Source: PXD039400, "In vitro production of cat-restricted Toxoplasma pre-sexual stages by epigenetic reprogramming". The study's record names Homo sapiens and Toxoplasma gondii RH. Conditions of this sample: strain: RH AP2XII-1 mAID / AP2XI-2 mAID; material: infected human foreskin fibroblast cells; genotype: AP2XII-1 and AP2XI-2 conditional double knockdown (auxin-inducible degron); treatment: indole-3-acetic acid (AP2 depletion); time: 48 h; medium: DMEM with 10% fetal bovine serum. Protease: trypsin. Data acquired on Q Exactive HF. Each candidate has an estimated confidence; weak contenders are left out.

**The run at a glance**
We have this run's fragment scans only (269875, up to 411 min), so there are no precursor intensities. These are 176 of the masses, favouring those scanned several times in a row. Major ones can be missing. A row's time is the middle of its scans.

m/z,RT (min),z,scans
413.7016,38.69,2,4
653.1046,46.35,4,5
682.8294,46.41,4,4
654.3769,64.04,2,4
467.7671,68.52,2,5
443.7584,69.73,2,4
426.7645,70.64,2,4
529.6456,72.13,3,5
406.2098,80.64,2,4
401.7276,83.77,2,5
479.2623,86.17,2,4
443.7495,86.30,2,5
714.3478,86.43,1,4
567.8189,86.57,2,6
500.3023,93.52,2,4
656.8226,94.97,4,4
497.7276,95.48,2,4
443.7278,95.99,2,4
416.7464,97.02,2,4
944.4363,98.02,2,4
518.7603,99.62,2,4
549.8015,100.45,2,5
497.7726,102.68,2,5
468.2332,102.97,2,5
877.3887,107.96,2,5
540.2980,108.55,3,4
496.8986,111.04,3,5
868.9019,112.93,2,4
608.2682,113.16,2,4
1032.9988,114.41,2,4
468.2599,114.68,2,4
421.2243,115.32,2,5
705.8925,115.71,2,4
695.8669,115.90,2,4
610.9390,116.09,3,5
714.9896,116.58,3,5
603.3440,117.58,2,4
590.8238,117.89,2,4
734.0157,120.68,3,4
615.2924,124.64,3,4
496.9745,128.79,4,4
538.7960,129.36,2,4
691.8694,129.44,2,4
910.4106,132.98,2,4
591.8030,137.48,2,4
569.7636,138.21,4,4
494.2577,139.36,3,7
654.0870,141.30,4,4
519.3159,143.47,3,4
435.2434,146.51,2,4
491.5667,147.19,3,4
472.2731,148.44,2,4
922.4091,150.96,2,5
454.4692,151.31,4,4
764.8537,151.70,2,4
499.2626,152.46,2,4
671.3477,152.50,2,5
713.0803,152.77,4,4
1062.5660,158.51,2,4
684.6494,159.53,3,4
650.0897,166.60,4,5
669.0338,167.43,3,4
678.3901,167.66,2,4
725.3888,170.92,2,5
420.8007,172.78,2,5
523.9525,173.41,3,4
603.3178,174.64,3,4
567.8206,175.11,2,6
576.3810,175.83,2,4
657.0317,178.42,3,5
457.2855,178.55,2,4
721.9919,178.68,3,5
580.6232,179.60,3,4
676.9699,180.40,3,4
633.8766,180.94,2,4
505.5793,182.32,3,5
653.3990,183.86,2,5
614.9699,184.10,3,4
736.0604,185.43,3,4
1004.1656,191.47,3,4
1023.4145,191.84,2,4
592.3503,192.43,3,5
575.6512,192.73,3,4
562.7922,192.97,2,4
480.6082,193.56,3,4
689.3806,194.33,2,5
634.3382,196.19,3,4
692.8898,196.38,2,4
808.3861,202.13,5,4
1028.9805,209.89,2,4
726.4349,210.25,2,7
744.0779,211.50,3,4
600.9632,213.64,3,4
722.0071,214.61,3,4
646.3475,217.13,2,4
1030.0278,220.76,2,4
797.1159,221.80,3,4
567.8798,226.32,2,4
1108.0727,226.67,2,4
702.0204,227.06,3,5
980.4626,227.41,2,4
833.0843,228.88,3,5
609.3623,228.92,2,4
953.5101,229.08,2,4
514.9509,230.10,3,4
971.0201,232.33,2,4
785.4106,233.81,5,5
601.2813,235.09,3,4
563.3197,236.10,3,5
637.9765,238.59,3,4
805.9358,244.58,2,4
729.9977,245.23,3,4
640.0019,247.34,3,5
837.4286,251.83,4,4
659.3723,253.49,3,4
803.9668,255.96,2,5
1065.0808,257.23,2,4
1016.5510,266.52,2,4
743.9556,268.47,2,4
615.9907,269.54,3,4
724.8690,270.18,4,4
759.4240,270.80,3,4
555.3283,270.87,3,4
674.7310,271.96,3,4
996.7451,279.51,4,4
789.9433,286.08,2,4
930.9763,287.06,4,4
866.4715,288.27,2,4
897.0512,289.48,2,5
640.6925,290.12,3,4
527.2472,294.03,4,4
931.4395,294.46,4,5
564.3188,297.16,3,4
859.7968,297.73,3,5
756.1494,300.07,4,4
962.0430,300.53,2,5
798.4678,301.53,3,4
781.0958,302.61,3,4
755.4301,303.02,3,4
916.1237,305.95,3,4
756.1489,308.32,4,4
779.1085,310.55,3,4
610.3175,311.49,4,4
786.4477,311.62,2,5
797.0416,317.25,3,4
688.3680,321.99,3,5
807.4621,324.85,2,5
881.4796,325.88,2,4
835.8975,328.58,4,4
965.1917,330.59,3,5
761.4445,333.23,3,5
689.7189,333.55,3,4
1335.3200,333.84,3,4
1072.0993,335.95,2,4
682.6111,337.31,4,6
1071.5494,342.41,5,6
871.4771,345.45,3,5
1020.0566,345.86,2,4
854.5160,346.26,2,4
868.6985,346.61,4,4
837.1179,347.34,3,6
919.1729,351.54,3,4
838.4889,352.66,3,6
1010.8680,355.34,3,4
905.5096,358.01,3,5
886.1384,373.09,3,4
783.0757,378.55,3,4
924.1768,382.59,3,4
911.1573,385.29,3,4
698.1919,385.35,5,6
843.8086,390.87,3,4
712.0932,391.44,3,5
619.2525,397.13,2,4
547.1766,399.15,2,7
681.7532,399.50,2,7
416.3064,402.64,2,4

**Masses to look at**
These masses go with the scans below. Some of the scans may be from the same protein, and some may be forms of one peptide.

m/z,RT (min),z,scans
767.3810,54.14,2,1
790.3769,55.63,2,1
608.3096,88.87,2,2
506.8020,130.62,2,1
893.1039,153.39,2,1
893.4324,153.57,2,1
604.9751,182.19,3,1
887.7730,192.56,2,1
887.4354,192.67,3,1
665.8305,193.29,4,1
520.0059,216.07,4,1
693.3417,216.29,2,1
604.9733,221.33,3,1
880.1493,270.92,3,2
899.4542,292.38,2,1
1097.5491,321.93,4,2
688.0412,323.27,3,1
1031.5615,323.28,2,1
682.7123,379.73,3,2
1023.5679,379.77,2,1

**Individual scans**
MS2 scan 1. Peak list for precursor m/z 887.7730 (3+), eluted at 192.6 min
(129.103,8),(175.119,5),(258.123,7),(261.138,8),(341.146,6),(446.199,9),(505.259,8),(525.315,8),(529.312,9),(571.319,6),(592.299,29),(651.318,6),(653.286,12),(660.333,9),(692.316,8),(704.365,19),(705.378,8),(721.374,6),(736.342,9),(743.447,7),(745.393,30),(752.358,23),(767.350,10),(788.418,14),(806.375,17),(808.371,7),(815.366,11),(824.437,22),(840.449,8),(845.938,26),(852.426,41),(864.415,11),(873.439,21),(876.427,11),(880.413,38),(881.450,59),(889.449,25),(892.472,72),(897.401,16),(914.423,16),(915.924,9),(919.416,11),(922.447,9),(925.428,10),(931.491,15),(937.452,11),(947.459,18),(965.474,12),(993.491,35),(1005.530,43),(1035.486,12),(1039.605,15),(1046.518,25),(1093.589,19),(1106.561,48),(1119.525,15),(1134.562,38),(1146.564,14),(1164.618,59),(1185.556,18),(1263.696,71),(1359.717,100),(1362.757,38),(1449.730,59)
Explained peaks: y1-H2O (129.103); y5 (525.315); b6 (721.374); y7 (745.393); y8 (892.472); y13 (1449.730)
Possible sequences:
1. FKPAYNPYTEPSMEIFGYHAGLK selected as M+1, probability 60%

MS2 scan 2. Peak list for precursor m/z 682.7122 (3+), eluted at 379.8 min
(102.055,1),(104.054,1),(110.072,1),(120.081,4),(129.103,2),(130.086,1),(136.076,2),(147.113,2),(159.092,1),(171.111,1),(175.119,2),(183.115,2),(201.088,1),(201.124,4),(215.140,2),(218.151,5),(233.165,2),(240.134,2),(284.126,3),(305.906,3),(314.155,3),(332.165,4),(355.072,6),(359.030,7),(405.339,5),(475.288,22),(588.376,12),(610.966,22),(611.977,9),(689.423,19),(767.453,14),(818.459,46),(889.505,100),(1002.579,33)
Explained peaks: E immonium (102.055); M immonium (104.054); y1-H2O (129.103); y1-NH3 (130.086); y1 (147.113); b2-H2O (183.115); AE internal (201.088); b2 (201.124); TL internal (215.140); y2 (218.151); b3-H2O (314.155); b3 (332.165); y5 (475.288); y6 (588.376); y7 (689.423); y8 (818.459); y9 (889.505); y10 (1002.579)
Possible sequences:
1. VTMVAQATELLAETLGTVAK, probability 99%

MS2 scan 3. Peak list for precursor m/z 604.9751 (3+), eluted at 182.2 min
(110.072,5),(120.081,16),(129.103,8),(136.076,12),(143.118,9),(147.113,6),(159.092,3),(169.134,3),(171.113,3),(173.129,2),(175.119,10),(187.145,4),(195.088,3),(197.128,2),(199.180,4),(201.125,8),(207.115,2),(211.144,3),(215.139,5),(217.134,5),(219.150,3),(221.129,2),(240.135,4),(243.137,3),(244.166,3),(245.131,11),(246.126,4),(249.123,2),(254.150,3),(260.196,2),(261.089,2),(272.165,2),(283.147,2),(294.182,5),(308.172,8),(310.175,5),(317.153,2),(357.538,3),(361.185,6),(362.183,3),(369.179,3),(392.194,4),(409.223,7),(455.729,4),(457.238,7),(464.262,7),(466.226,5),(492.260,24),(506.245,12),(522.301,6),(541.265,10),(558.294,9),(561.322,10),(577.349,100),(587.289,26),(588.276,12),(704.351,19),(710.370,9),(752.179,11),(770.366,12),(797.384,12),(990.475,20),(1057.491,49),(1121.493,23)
Explained peaks: H immonium (110.072); F immonium (120.081); y1-H2O (129.103); Y immonium (136.076); a2 (143.118); y1 (147.113); b2 (171.113); a3 (244.166); b3-H2O (254.150); b3 (272.165); IGH internal (308.172); y2 (310.175); y3 (457.238); y4-NH3 (541.265); y4 (558.294); b6-H2O (561.322); y6-CH4SO (770.366); y8 (990.475); y9 (1121.493)
Possible sequences:
1. GLTIGHLMGVM(+15.99)ETFYK, probability 95%

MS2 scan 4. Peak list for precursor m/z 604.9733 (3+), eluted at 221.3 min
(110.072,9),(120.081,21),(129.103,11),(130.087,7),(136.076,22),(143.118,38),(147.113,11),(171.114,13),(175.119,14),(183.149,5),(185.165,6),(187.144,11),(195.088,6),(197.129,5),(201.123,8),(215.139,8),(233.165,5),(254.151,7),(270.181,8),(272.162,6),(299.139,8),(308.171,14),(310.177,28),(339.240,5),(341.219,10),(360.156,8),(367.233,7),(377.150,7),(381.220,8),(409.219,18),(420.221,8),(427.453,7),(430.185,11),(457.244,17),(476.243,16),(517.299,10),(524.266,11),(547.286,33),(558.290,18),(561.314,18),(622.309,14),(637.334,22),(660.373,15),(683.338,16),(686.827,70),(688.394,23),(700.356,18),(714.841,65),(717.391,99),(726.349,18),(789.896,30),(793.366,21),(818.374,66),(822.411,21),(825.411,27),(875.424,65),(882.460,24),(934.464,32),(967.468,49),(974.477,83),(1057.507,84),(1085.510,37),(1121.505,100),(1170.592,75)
Same precursor as scan 3, but 39 min later. A modification may sit on another residue here, which would move the fragments between the two sites. The peaks in common include that scan's b2, b3, y1, y2, y3, y4 and y9.
Explained peaks: H immonium (110.072); F immonium (120.081); y1-H2O (129.103); y1-NH3 (130.087); Y immonium (136.076); a2 (143.118); y1 (147.113); b2 (171.114); b3-H2O (254.151); b3 (272.162); IGH internal (308.171); y2 (310.177); b4-H2O (367.233); TIGH internal (409.219); b8++ (420.221); y3 (457.244); y4 (558.290); b6-H2O (561.314); y12++ (714.841); y6 (818.374); y8 (974.477); y9-CH4SO (1057.507); y9 (1121.505); y10-CH4SO (1170.592)
Possible sequences:
1. GLTIGHLM(+15.99)GVMETFYK, probability 99%
Likely also present: GLVAVITGGASGLGLATAER [z=3] - y1 (175.119); b3 (270.181); b4 (341.219); y5 (547.286); y6 (660.373); y7 (717.391)

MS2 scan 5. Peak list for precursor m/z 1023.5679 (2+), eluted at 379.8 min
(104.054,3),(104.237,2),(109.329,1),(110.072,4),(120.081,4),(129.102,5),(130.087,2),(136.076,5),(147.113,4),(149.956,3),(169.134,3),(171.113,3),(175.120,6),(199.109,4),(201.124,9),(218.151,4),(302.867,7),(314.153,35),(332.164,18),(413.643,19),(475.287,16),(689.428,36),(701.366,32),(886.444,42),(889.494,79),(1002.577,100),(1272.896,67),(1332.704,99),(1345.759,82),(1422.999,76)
The same neutral mass as scan 2, at another charge and at about the same time. Shared peaks include that scan's b2, b3, y1, y2, y5, y7, y9 and y10.
Explained peaks: M immonium (104.054); y1-H2O (129.102); y1-NH3 (130.087); y1 (147.113); VA internal (171.113); b2 (201.124); y2 (218.151); b3-H2O (314.153); b3 (332.164); y5 (475.287); y7 (689.428); b7 (701.366); y9 (889.494); y10 (1002.577); y13 (1345.759)
Possible sequences:
1. VTMVAQATELLAETLGTVAK, probability 90%

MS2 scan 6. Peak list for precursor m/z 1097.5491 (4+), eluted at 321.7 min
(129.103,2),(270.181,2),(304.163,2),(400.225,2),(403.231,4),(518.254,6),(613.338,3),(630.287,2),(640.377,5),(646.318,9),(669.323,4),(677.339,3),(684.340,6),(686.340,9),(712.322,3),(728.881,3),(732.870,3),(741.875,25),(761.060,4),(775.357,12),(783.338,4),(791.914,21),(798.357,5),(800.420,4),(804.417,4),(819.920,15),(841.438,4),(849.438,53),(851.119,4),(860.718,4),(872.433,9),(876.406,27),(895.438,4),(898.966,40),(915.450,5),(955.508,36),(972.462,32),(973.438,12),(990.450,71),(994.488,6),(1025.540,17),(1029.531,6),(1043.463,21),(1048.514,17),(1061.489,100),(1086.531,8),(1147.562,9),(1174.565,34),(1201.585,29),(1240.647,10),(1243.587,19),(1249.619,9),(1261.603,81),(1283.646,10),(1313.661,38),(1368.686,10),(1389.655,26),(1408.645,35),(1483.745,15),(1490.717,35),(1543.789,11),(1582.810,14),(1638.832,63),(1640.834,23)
Explained peaks: y2 (304.163); y3 (403.231); y4 (518.254); b6 (640.377); y5 (646.318); b12-NH3++ (677.339); y12-H2O++ (686.340); y6 (775.357); b14++ (791.914); b15++ (849.438); y7 (876.406); b16++ (898.966); b17++ (955.508); y18-H2O++ (972.462); y8-NH3 (973.438); y8 (990.450); b19-H2O++ (1025.540); y9-H2O (1043.463); y9 (1061.489); y10 (1174.565); b23-NH3++ (1240.647); y11-H2O (1243.587); y11 (1261.603); b11 (1283.646); y12 (1389.655); b13 (1483.745); y13 (1490.717); y29-H2O++ (1543.789); b14 (1582.810)
Possible sequences:
1. SKPVLDKEQEESLVDVLSAQTEAVEATTQSLANTEQDVER, probability 90%

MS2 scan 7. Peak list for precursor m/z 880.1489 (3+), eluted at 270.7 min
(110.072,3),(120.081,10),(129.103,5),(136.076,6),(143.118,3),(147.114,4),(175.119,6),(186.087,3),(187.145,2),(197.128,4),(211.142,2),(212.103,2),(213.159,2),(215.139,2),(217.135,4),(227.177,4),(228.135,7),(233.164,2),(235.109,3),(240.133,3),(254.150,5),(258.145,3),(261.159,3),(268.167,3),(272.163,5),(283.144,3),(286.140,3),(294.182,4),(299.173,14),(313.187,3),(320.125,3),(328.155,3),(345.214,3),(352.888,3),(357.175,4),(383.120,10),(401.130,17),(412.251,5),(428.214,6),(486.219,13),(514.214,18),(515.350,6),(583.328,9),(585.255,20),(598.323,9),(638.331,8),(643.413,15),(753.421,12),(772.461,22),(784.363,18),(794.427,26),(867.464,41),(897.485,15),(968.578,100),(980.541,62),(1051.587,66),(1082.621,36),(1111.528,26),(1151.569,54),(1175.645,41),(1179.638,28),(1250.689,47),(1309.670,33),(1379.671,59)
Explained peaks: F immonium (120.081); y1-H2O (129.103); y1 (147.114); b2 (186.087); VEG internal (286.140); b3 (299.173); GAAL internal (313.187); LEN internal (357.175); b4 (412.251); y5 (515.350); y7 (643.413); y8 (772.461); y10 (968.578); y11 (1082.621)
Possible sequences:
1. NALLENQLQSFAVQNPVEGAALLAK, probability 90%

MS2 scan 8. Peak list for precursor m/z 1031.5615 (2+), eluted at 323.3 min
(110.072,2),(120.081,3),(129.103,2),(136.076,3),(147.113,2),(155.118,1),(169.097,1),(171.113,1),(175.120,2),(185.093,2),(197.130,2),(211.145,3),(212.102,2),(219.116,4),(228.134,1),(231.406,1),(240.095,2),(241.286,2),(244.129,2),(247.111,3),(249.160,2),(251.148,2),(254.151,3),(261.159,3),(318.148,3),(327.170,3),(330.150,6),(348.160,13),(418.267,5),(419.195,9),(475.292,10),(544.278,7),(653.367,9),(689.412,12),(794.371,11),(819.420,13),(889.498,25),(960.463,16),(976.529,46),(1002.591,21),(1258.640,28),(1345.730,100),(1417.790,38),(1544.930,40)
Compared with scan 5, the neutral mass is about 15.99 Da heavier. The peaks in common include scan 5's y1, y5, y7, y9 and y10. Shifted by that mass: scan 5's b3 to 348.160.
Explained peaks: y1-H2O (129.103); y1 (147.113); M(+15.99)VA internal (318.148); b3-H2O (330.150); b3 (348.160); y4 (418.267); TM(+15.99)VA internal (419.195); y5 (475.292); b7-CH4SO (653.367); y7 (689.412); y9 (889.498); y10 (1002.591)
Possible sequences:
1. VTM(+15.99)VAQATELLAETLGTVAK, probability 90%

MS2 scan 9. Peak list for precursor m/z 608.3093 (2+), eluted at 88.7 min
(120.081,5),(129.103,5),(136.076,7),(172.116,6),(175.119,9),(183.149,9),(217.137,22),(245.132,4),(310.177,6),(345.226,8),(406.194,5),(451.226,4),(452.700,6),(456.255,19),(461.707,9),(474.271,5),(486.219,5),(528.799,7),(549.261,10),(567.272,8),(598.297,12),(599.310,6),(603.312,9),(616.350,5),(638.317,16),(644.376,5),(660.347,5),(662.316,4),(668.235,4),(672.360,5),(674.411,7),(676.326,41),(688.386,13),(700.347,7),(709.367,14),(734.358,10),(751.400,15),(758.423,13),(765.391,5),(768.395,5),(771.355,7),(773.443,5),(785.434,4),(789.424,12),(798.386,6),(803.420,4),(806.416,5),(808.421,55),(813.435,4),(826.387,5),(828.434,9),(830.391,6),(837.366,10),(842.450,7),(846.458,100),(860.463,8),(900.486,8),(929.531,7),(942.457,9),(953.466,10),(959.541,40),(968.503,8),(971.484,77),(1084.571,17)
Explained peaks: y1-H2O (129.103); Y immonium (136.076); a2 (217.137); b2 (245.132); y2 (310.177); y5 (638.317); y6 (751.400); y7 (808.421); y8-H2O (953.466); y8 (971.484); y9 (1084.571)
Possible sequences:
1. MLYGLAQEYK, probability 99%

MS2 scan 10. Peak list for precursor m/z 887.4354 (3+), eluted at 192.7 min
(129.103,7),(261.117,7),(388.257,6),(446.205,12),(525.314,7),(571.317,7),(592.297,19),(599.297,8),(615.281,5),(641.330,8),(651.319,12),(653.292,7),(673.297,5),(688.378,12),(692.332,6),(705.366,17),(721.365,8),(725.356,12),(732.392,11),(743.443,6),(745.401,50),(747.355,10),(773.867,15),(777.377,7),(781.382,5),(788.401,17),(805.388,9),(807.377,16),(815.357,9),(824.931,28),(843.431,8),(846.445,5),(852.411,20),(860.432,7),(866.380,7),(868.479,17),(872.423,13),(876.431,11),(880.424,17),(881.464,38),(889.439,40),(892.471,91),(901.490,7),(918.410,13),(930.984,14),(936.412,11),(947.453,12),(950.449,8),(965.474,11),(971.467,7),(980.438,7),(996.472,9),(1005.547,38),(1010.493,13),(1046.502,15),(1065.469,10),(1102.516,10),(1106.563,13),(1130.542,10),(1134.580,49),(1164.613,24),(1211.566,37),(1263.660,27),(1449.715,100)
Explained peaks: y1-H2O (129.103); y4 (388.257); PAYN internal (446.205); y5 (525.314); y6 (688.378); b6 (721.365); y13++ (725.356); y7 (745.401); y14-NH3++ (781.382); y8 (892.471); y9 (1005.547); y10 (1134.580); b10 (1211.566); y13 (1449.715)
Possible sequences:
1. FKPAYNPYTEPSMEIFGYHAGLK, probability 90%

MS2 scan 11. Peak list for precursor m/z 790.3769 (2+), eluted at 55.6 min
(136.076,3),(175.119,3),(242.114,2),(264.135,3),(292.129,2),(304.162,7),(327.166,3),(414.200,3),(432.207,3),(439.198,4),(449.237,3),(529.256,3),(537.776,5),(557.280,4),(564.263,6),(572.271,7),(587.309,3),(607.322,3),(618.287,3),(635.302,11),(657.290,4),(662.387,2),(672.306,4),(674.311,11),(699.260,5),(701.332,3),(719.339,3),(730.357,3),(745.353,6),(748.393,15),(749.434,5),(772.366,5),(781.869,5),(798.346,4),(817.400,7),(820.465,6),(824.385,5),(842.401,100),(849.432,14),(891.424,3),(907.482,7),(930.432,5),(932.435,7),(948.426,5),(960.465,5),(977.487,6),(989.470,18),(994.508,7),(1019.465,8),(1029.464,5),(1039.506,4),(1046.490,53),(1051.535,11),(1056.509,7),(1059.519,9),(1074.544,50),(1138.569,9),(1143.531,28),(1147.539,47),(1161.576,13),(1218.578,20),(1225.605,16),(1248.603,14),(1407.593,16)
Explained peaks: y1 (175.119); b3-H2O (242.114); y2 (304.162); APSA internal (327.166); b5-H2O (414.200); b5 (432.207); b7-H2O (572.271); y6-NH3 (657.290); y6 (674.311); b8-H2O (719.339); y7 (745.353); y8-H2O (824.385); y8 (842.401); y9 (989.470); y10-NH3 (1029.464); y10 (1046.490); y11 (1147.539); y12 (1218.578)
Possible sequences:
1. TSATATGFPAPSADER selected as M+1, probability 99%

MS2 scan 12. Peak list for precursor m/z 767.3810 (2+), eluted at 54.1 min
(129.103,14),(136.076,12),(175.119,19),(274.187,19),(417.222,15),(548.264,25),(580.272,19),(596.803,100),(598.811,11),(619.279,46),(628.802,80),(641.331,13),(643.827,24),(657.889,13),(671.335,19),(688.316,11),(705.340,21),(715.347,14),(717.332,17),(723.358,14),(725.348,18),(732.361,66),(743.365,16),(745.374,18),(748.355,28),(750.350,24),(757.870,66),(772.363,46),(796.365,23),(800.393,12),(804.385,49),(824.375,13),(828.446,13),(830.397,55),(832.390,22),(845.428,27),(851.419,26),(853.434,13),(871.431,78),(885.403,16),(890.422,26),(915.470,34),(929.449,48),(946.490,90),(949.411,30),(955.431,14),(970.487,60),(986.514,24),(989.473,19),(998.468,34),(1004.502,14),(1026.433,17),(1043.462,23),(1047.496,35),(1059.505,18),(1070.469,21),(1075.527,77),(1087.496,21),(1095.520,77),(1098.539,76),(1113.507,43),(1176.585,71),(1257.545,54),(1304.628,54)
Explained peaks: y1 (175.119); y3 (417.222); y10-NH3++ (580.272); y5 (619.279); y11-H2O++ (643.827); y6-NH3 (715.347); y6 (732.361); b8 (915.470); y8 (946.490); y9 (1075.527); y10 (1176.585); y11 (1304.628)
Possible sequences:
1. TQQTETLLSDQNR, probability 99%

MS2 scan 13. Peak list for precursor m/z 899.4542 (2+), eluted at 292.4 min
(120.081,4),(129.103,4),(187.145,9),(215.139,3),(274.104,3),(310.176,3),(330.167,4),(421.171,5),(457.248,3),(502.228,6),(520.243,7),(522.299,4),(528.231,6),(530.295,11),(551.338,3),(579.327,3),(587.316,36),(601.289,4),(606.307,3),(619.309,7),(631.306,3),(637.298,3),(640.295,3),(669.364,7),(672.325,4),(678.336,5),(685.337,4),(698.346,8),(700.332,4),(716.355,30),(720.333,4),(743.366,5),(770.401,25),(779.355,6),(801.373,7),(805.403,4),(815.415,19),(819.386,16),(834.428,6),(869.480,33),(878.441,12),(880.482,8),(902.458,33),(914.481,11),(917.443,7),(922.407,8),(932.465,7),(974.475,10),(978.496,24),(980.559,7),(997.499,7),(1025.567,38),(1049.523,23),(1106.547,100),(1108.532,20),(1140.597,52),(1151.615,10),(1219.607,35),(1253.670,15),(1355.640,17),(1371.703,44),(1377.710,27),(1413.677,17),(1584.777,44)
Explained peaks: none made
Possible sequences: no confident match

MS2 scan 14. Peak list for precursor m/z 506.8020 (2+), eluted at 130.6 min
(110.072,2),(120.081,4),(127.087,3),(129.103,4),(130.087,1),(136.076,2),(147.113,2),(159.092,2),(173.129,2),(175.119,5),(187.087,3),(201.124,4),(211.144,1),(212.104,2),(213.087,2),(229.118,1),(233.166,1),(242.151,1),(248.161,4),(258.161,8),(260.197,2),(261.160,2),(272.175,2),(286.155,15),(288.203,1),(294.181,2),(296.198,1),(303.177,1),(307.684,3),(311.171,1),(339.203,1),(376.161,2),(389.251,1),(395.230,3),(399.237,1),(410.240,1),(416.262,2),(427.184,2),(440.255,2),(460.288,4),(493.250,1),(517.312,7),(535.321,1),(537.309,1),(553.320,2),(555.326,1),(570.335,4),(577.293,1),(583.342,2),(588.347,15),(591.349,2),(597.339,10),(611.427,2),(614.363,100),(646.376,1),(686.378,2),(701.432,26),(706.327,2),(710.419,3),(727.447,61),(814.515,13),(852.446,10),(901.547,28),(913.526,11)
Explained peaks: W immonium (159.092); y1 (175.119); LP internal (211.144); LQ internal (242.151); a2 (258.161); b2 (286.155); y2 (303.177); y5++ (307.684); b3 (399.237); y3 (416.262); y4 (517.312); b5 (597.339); y5 (614.363); b6 (710.419); y6 (727.447); y7 (913.526)
Possible sequences:
1. VWLPTLQR, probability 99%

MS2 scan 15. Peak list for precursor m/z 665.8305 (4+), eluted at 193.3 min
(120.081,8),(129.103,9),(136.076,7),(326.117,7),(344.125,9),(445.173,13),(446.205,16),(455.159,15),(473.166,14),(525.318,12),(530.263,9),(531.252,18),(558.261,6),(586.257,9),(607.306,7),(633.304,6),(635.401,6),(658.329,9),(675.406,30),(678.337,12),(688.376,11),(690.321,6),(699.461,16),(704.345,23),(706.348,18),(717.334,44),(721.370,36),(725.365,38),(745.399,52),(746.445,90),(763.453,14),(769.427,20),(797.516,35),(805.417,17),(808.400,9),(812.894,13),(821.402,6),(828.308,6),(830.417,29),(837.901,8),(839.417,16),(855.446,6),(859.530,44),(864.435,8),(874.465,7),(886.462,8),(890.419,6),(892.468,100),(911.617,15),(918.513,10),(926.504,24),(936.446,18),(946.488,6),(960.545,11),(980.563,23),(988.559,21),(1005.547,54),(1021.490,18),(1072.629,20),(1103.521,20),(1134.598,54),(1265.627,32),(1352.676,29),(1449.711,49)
The same neutral mass as scan 10, at another charge. Recurring here: that scan's y5, y6, y7, y8, y9, y10, y13 and y13++.
Explained peaks: F immonium (120.081); y1-H2O (129.103); Y immonium (136.076); EPSM internal (445.173); PAYN internal (446.205); y5 (525.318); PSMEI internal (558.261); y6 (688.376); b6-NH3 (704.345); b6 (721.370); y13++ (725.365); y7 (745.399); y8 (892.468); y9 (1005.547); y10 (1134.598); y11 (1265.627); y12 (1352.676); y13 (1449.711)
Possible sequences:
1. FKPAYNPYTEPSMEIFGYHAGLK, probability 90%

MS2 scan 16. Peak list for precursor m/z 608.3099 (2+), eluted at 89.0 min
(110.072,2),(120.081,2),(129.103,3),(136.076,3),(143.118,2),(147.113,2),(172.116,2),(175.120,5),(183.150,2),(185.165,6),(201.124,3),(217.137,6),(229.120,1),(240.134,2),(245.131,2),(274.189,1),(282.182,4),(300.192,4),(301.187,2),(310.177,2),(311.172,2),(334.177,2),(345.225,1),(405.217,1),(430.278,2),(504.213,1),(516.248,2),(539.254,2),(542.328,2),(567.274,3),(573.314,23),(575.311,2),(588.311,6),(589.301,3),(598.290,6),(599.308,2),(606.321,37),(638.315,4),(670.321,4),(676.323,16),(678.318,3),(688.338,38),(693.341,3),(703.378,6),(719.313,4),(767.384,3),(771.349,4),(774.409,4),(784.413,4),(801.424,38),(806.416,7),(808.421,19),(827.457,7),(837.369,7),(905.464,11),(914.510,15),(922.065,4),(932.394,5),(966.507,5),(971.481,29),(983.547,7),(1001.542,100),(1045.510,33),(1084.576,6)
The same precursor as scan 9 and at about the same time. The peaks in common include scan 9's b2, y2, y5, y7, y8 and y9.
Explained peaks: y1-H2O (129.103); Y immonium (136.076); y1 (147.113); a2 (217.137); b2 (245.131); y2 (310.177); y4 (567.274); p-H2O++ (599.308); y5 (638.315); y7 (808.421); y8 (971.481); y9 (1084.576)
Possible sequences:
1. MLYGLAQEYK, probability 90%

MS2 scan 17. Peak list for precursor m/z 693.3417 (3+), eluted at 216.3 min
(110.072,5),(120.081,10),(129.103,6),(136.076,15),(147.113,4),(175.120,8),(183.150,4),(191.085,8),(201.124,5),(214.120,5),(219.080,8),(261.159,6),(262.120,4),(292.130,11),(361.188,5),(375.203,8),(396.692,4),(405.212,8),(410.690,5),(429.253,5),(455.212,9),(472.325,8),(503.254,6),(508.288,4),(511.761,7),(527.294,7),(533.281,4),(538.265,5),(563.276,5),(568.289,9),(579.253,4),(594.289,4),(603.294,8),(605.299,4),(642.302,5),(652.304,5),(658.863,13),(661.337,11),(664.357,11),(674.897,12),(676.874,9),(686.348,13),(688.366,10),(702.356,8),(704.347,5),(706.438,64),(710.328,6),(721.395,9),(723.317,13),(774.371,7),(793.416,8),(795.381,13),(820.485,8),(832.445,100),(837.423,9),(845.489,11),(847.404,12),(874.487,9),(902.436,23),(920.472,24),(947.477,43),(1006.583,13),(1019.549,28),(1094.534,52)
Explained peaks: H immonium (110.072); F immonium (120.081); y1-H2O (129.103); Y immonium (136.076); y1 (147.113); a2 (191.085); b2 (219.080); VNF internal (361.188); NFL internal (375.203); LYQ internal (405.212); y5 (527.294); NFLY internal (538.265); b5 (579.253); y11-NH3++ (603.294); y6 (664.357); y8 (832.445); y9 (947.477); y10 (1094.534)
Possible sequences:
1. SMVNFLYQFDPAHAATHK selected as M+1, probability 90%

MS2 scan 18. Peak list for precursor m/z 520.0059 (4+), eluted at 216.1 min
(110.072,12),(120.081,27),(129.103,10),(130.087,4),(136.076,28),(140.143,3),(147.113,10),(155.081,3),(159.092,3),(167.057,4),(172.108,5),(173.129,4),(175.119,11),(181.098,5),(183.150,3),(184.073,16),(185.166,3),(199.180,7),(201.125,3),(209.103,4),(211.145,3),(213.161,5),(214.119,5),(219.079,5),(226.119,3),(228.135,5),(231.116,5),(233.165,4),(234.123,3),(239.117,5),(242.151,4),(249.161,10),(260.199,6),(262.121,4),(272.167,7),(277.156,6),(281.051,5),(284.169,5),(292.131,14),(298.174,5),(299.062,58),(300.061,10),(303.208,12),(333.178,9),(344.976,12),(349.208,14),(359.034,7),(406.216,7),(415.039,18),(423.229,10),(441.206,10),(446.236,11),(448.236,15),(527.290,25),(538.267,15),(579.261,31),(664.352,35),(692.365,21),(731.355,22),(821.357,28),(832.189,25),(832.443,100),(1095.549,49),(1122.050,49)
Explained peaks: H immonium (110.072); F immonium (120.081); y1-H2O (129.103); y1-NH3 (130.087); Y immonium (136.076); y1 (147.113); b2 (219.079); y2 (284.169); y5 (527.290); NFLY internal (538.267); b5 (579.261); y6 (664.352); y8 (832.443)
Possible sequences:
1. SMVNFLYQFDPAHAATHK, probability 90%

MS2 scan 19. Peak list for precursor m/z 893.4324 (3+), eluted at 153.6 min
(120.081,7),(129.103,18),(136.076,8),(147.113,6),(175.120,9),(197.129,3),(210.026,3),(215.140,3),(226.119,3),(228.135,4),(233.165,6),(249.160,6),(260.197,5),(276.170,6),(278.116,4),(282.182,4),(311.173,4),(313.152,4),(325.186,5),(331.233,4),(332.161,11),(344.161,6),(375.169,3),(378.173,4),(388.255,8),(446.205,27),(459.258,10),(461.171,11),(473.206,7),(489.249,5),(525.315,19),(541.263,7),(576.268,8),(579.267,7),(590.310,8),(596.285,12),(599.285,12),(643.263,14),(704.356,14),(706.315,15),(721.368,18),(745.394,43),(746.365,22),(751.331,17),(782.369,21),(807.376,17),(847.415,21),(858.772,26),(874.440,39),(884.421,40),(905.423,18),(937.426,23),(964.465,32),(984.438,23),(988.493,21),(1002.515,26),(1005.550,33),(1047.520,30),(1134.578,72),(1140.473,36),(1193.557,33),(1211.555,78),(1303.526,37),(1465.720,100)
Explained peaks: F immonium (120.081); y1-H2O (129.103); Y immonium (136.076); y1 (147.113); y2 (260.197); b2 (276.170); YN internal (278.116); PAY internal (332.161); YNP internal (375.169); y4 (388.255); PAYN internal (446.205); EPSM(+15.99) internal (461.171); y5 (525.315); PAYNPY internal (706.315); b6 (721.368); y7 (745.394); b8-NH3 (964.465); y9 (1005.550); y10 (1134.578); b10-H2O (1193.557); b10 (1211.555); y13 (1465.720)
Possible sequences:
1. FKPAYNPYTEPSM(+15.99)EIFGYHAGLK selected as M+2, probability 85%

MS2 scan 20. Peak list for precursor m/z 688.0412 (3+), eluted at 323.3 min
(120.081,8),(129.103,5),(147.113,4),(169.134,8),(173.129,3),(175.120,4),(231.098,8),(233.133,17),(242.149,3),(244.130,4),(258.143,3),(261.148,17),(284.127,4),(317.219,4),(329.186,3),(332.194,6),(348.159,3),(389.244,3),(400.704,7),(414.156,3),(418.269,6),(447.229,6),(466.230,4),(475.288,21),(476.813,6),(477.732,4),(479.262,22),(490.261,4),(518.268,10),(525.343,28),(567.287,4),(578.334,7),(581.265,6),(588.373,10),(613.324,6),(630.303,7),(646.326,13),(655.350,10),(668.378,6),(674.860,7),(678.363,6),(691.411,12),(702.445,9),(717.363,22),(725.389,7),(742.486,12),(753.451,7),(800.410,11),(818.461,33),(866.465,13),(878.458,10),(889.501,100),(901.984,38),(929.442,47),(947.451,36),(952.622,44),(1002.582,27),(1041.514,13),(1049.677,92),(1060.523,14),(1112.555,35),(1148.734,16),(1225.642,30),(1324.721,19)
Same neutral mass as scan 8, at another charge and at about the same time. Shared peaks include scan 8's b3, y1, y4, y5, y9 and y10.
Explained peaks: y1-H2O (129.103); y1 (147.113); a2 (173.129); GTV internal (258.143); y3 (317.219); b3 (348.159); y4 (418.269); b4 (447.229); y5 (475.288); b5 (518.268); y6 (588.373); b6 (646.326); b7 (717.363); b8-H2O (800.410); y8 (818.461); y9 (889.501); b9-H2O (929.442); b9 (947.451); y10 (1002.582); b10 (1060.523)
Possible sequences:
1. VTM(+15.99)VAQATELLAETLGTVAK, probability 99%
Likely also present: M(+15.99)LAEDELRDAVLLVFANK [z=3] - y3 (332.194); y4 (479.262); y5 (578.334); y6 (691.411)

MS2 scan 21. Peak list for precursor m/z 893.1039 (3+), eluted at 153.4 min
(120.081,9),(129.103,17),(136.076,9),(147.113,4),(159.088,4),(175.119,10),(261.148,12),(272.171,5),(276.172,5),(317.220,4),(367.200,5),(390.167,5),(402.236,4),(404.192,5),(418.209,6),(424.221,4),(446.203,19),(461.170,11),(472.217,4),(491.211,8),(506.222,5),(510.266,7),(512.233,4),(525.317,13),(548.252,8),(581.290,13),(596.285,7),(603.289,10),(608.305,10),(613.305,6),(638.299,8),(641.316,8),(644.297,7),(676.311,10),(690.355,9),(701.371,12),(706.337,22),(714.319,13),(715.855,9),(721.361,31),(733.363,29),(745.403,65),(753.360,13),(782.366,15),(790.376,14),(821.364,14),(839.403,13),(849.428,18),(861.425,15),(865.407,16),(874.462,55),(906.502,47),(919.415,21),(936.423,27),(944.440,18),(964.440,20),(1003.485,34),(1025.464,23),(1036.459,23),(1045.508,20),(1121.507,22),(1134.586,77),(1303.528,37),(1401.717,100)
Explained peaks: F immonium (120.081); y1-H2O (129.103); Y immonium (136.076); y1 (147.113); b2 (276.172); y3 (317.220); M(+15.99)EI internal (390.167); PAYN internal (446.203); EPSM(+15.99) internal (461.170); y5 (525.317); y11++ (641.316); b6 (721.361); y13++ (733.363); y7 (745.403); y15-H2O++ (839.403); y13-CH4SO (1401.717)
Possible sequences:
1. FKPAYNPYTEPSM(+15.99)EIFGYHAGLK selected as M+1, probability 90%

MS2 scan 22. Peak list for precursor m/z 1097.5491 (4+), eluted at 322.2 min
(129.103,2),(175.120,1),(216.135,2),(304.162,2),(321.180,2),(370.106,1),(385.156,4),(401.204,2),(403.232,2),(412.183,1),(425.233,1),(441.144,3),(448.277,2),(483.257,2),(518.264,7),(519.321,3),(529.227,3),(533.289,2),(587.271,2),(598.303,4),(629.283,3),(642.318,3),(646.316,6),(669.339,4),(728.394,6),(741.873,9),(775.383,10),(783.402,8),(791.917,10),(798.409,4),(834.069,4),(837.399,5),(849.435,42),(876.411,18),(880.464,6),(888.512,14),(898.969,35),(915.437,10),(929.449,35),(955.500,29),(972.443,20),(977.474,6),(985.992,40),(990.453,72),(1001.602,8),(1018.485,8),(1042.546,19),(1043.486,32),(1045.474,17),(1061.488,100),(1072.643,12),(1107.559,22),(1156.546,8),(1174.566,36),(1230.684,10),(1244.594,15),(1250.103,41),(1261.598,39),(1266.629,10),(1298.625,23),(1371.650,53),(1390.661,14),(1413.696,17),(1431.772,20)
The same precursor as scan 6. The peaks in common include scan 6's y3, y4, y5, y7, y8, y9, y10 and y11.
Explained peaks: y1 (175.120); b2 (216.135); y2 (304.162); TEAV internal (401.204); y3 (403.232); y4 (518.264); y5-NH3 (629.283); b11++ (642.318); y5 (646.316); b14-NH3++ (783.402); b14++ (791.917); b15++ (849.435); y7 (876.411); b8-NH3 (880.464); b16++ (898.969); b17++ (955.500); y8-H2O (972.443); y8 (990.453); y9-H2O (1043.486); y9 (1061.488); y10-H2O (1156.546); y10 (1174.566); y11-NH3 (1244.594); y11 (1261.598); b11-NH3 (1266.629); y12-H2O (1371.650)
Possible sequences:
1. SKPVLDKEQEESLVDVLSAQTEAVEATTQSLANTEQDVER, probability 90%

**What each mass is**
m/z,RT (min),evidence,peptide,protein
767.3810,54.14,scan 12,TQQTETLLSDQNR,Nucleoporin complex subunit 54 (B6KH74)
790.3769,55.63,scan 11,TSATATGFPAPSADER selected as M+1,Nucleoporin complex subunit 54 (B6KH74)
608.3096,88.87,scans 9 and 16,MLYGLAQEYK,phenylalanine--tRNA ligase (B9PWD9)
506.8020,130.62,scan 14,VWLPTLQR,Nucleoporin complex subunit 54 (B6KH74)
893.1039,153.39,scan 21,FKPAYNPYTEPSM(+15.99)EIFGYHAGLK selected as M+1,phenylalanine--tRNA ligase (B9PWD9)
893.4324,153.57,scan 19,FKPAYNPYTEPSM(+15.99)EIFGYHAGLK selected as M+2,phenylalanine--tRNA ligase (B9PWD9)
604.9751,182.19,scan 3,GLTIGHLMGVM(+15.99)ETFYK,phenylalanine--tRNA ligase (B9PWD9)
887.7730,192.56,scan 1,FKPAYNPYTEPSMEIFGYHAGLK selected as M+1 (uncertain),"phenylalanine--tRNA ligase (B9PWD9), if the peptide is right"
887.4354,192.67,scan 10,FKPAYNPYTEPSMEIFGYHAGLK,phenylalanine--tRNA ligase (B9PWD9)
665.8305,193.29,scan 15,FKPAYNPYTEPSMEIFGYHAGLK,phenylalanine--tRNA ligase (B9PWD9)
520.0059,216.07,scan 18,SMVNFLYQFDPAHAATHK,Nucleoporin complex subunit 54 (B6KH74)
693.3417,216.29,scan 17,SMVNFLYQFDPAHAATHK selected as M+1,Nucleoporin complex subunit 54 (B6KH74)
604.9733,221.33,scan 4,GLTIGHLM(+15.99)GVMETFYK,phenylalanine--tRNA ligase (B9PWD9)
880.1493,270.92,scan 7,NALLENQLQSFAVQNPVEGAALLAK,Nucleoporin complex subunit 54 (B6KH74)
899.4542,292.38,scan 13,unknown,-
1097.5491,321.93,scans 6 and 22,SKPVLDKEQEESLVDVLSAQTEAVEATTQSLANTEQDVER,Nucleoporin complex subunit 54 (B6KH74)
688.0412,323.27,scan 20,VTM(+15.99)VAQATELLAETLGTVAK,Nucleoporin complex subunit 54 (B6KH74)
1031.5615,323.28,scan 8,VTM(+15.99)VAQATELLAETLGTVAK,Nucleoporin complex subunit 54 (B6KH74)
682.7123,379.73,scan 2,VTMVAQATELLAETLGTVAK,Nucleoporin complex subunit 54 (B6KH74)
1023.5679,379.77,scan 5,VTMVAQATELLAETLGTVAK,Nucleoporin complex subunit 54 (B6KH74)

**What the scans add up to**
- Scans 2, 5, 6, 7, 8, 11, 12, 14, 17, 18, 20 and 22: 7 peptides of Nucleoporin complex subunit 54 (BN1205_003290, B6KH74, Toxoplasma gondii). These scans cover residues 85-140, 169-188 and 270-333 of its 346 residues.
- Scans 3, 4, 9, 10, 15, 16, 19 and 21: 3 peptides of phenylalanine--tRNA ligase (BN1205_062610, B9PWD9, Toxoplasma gondii). These scans cover residues 369-378, 419-434 and 443-465 of its 525 residues. Scan 1 may belong here too.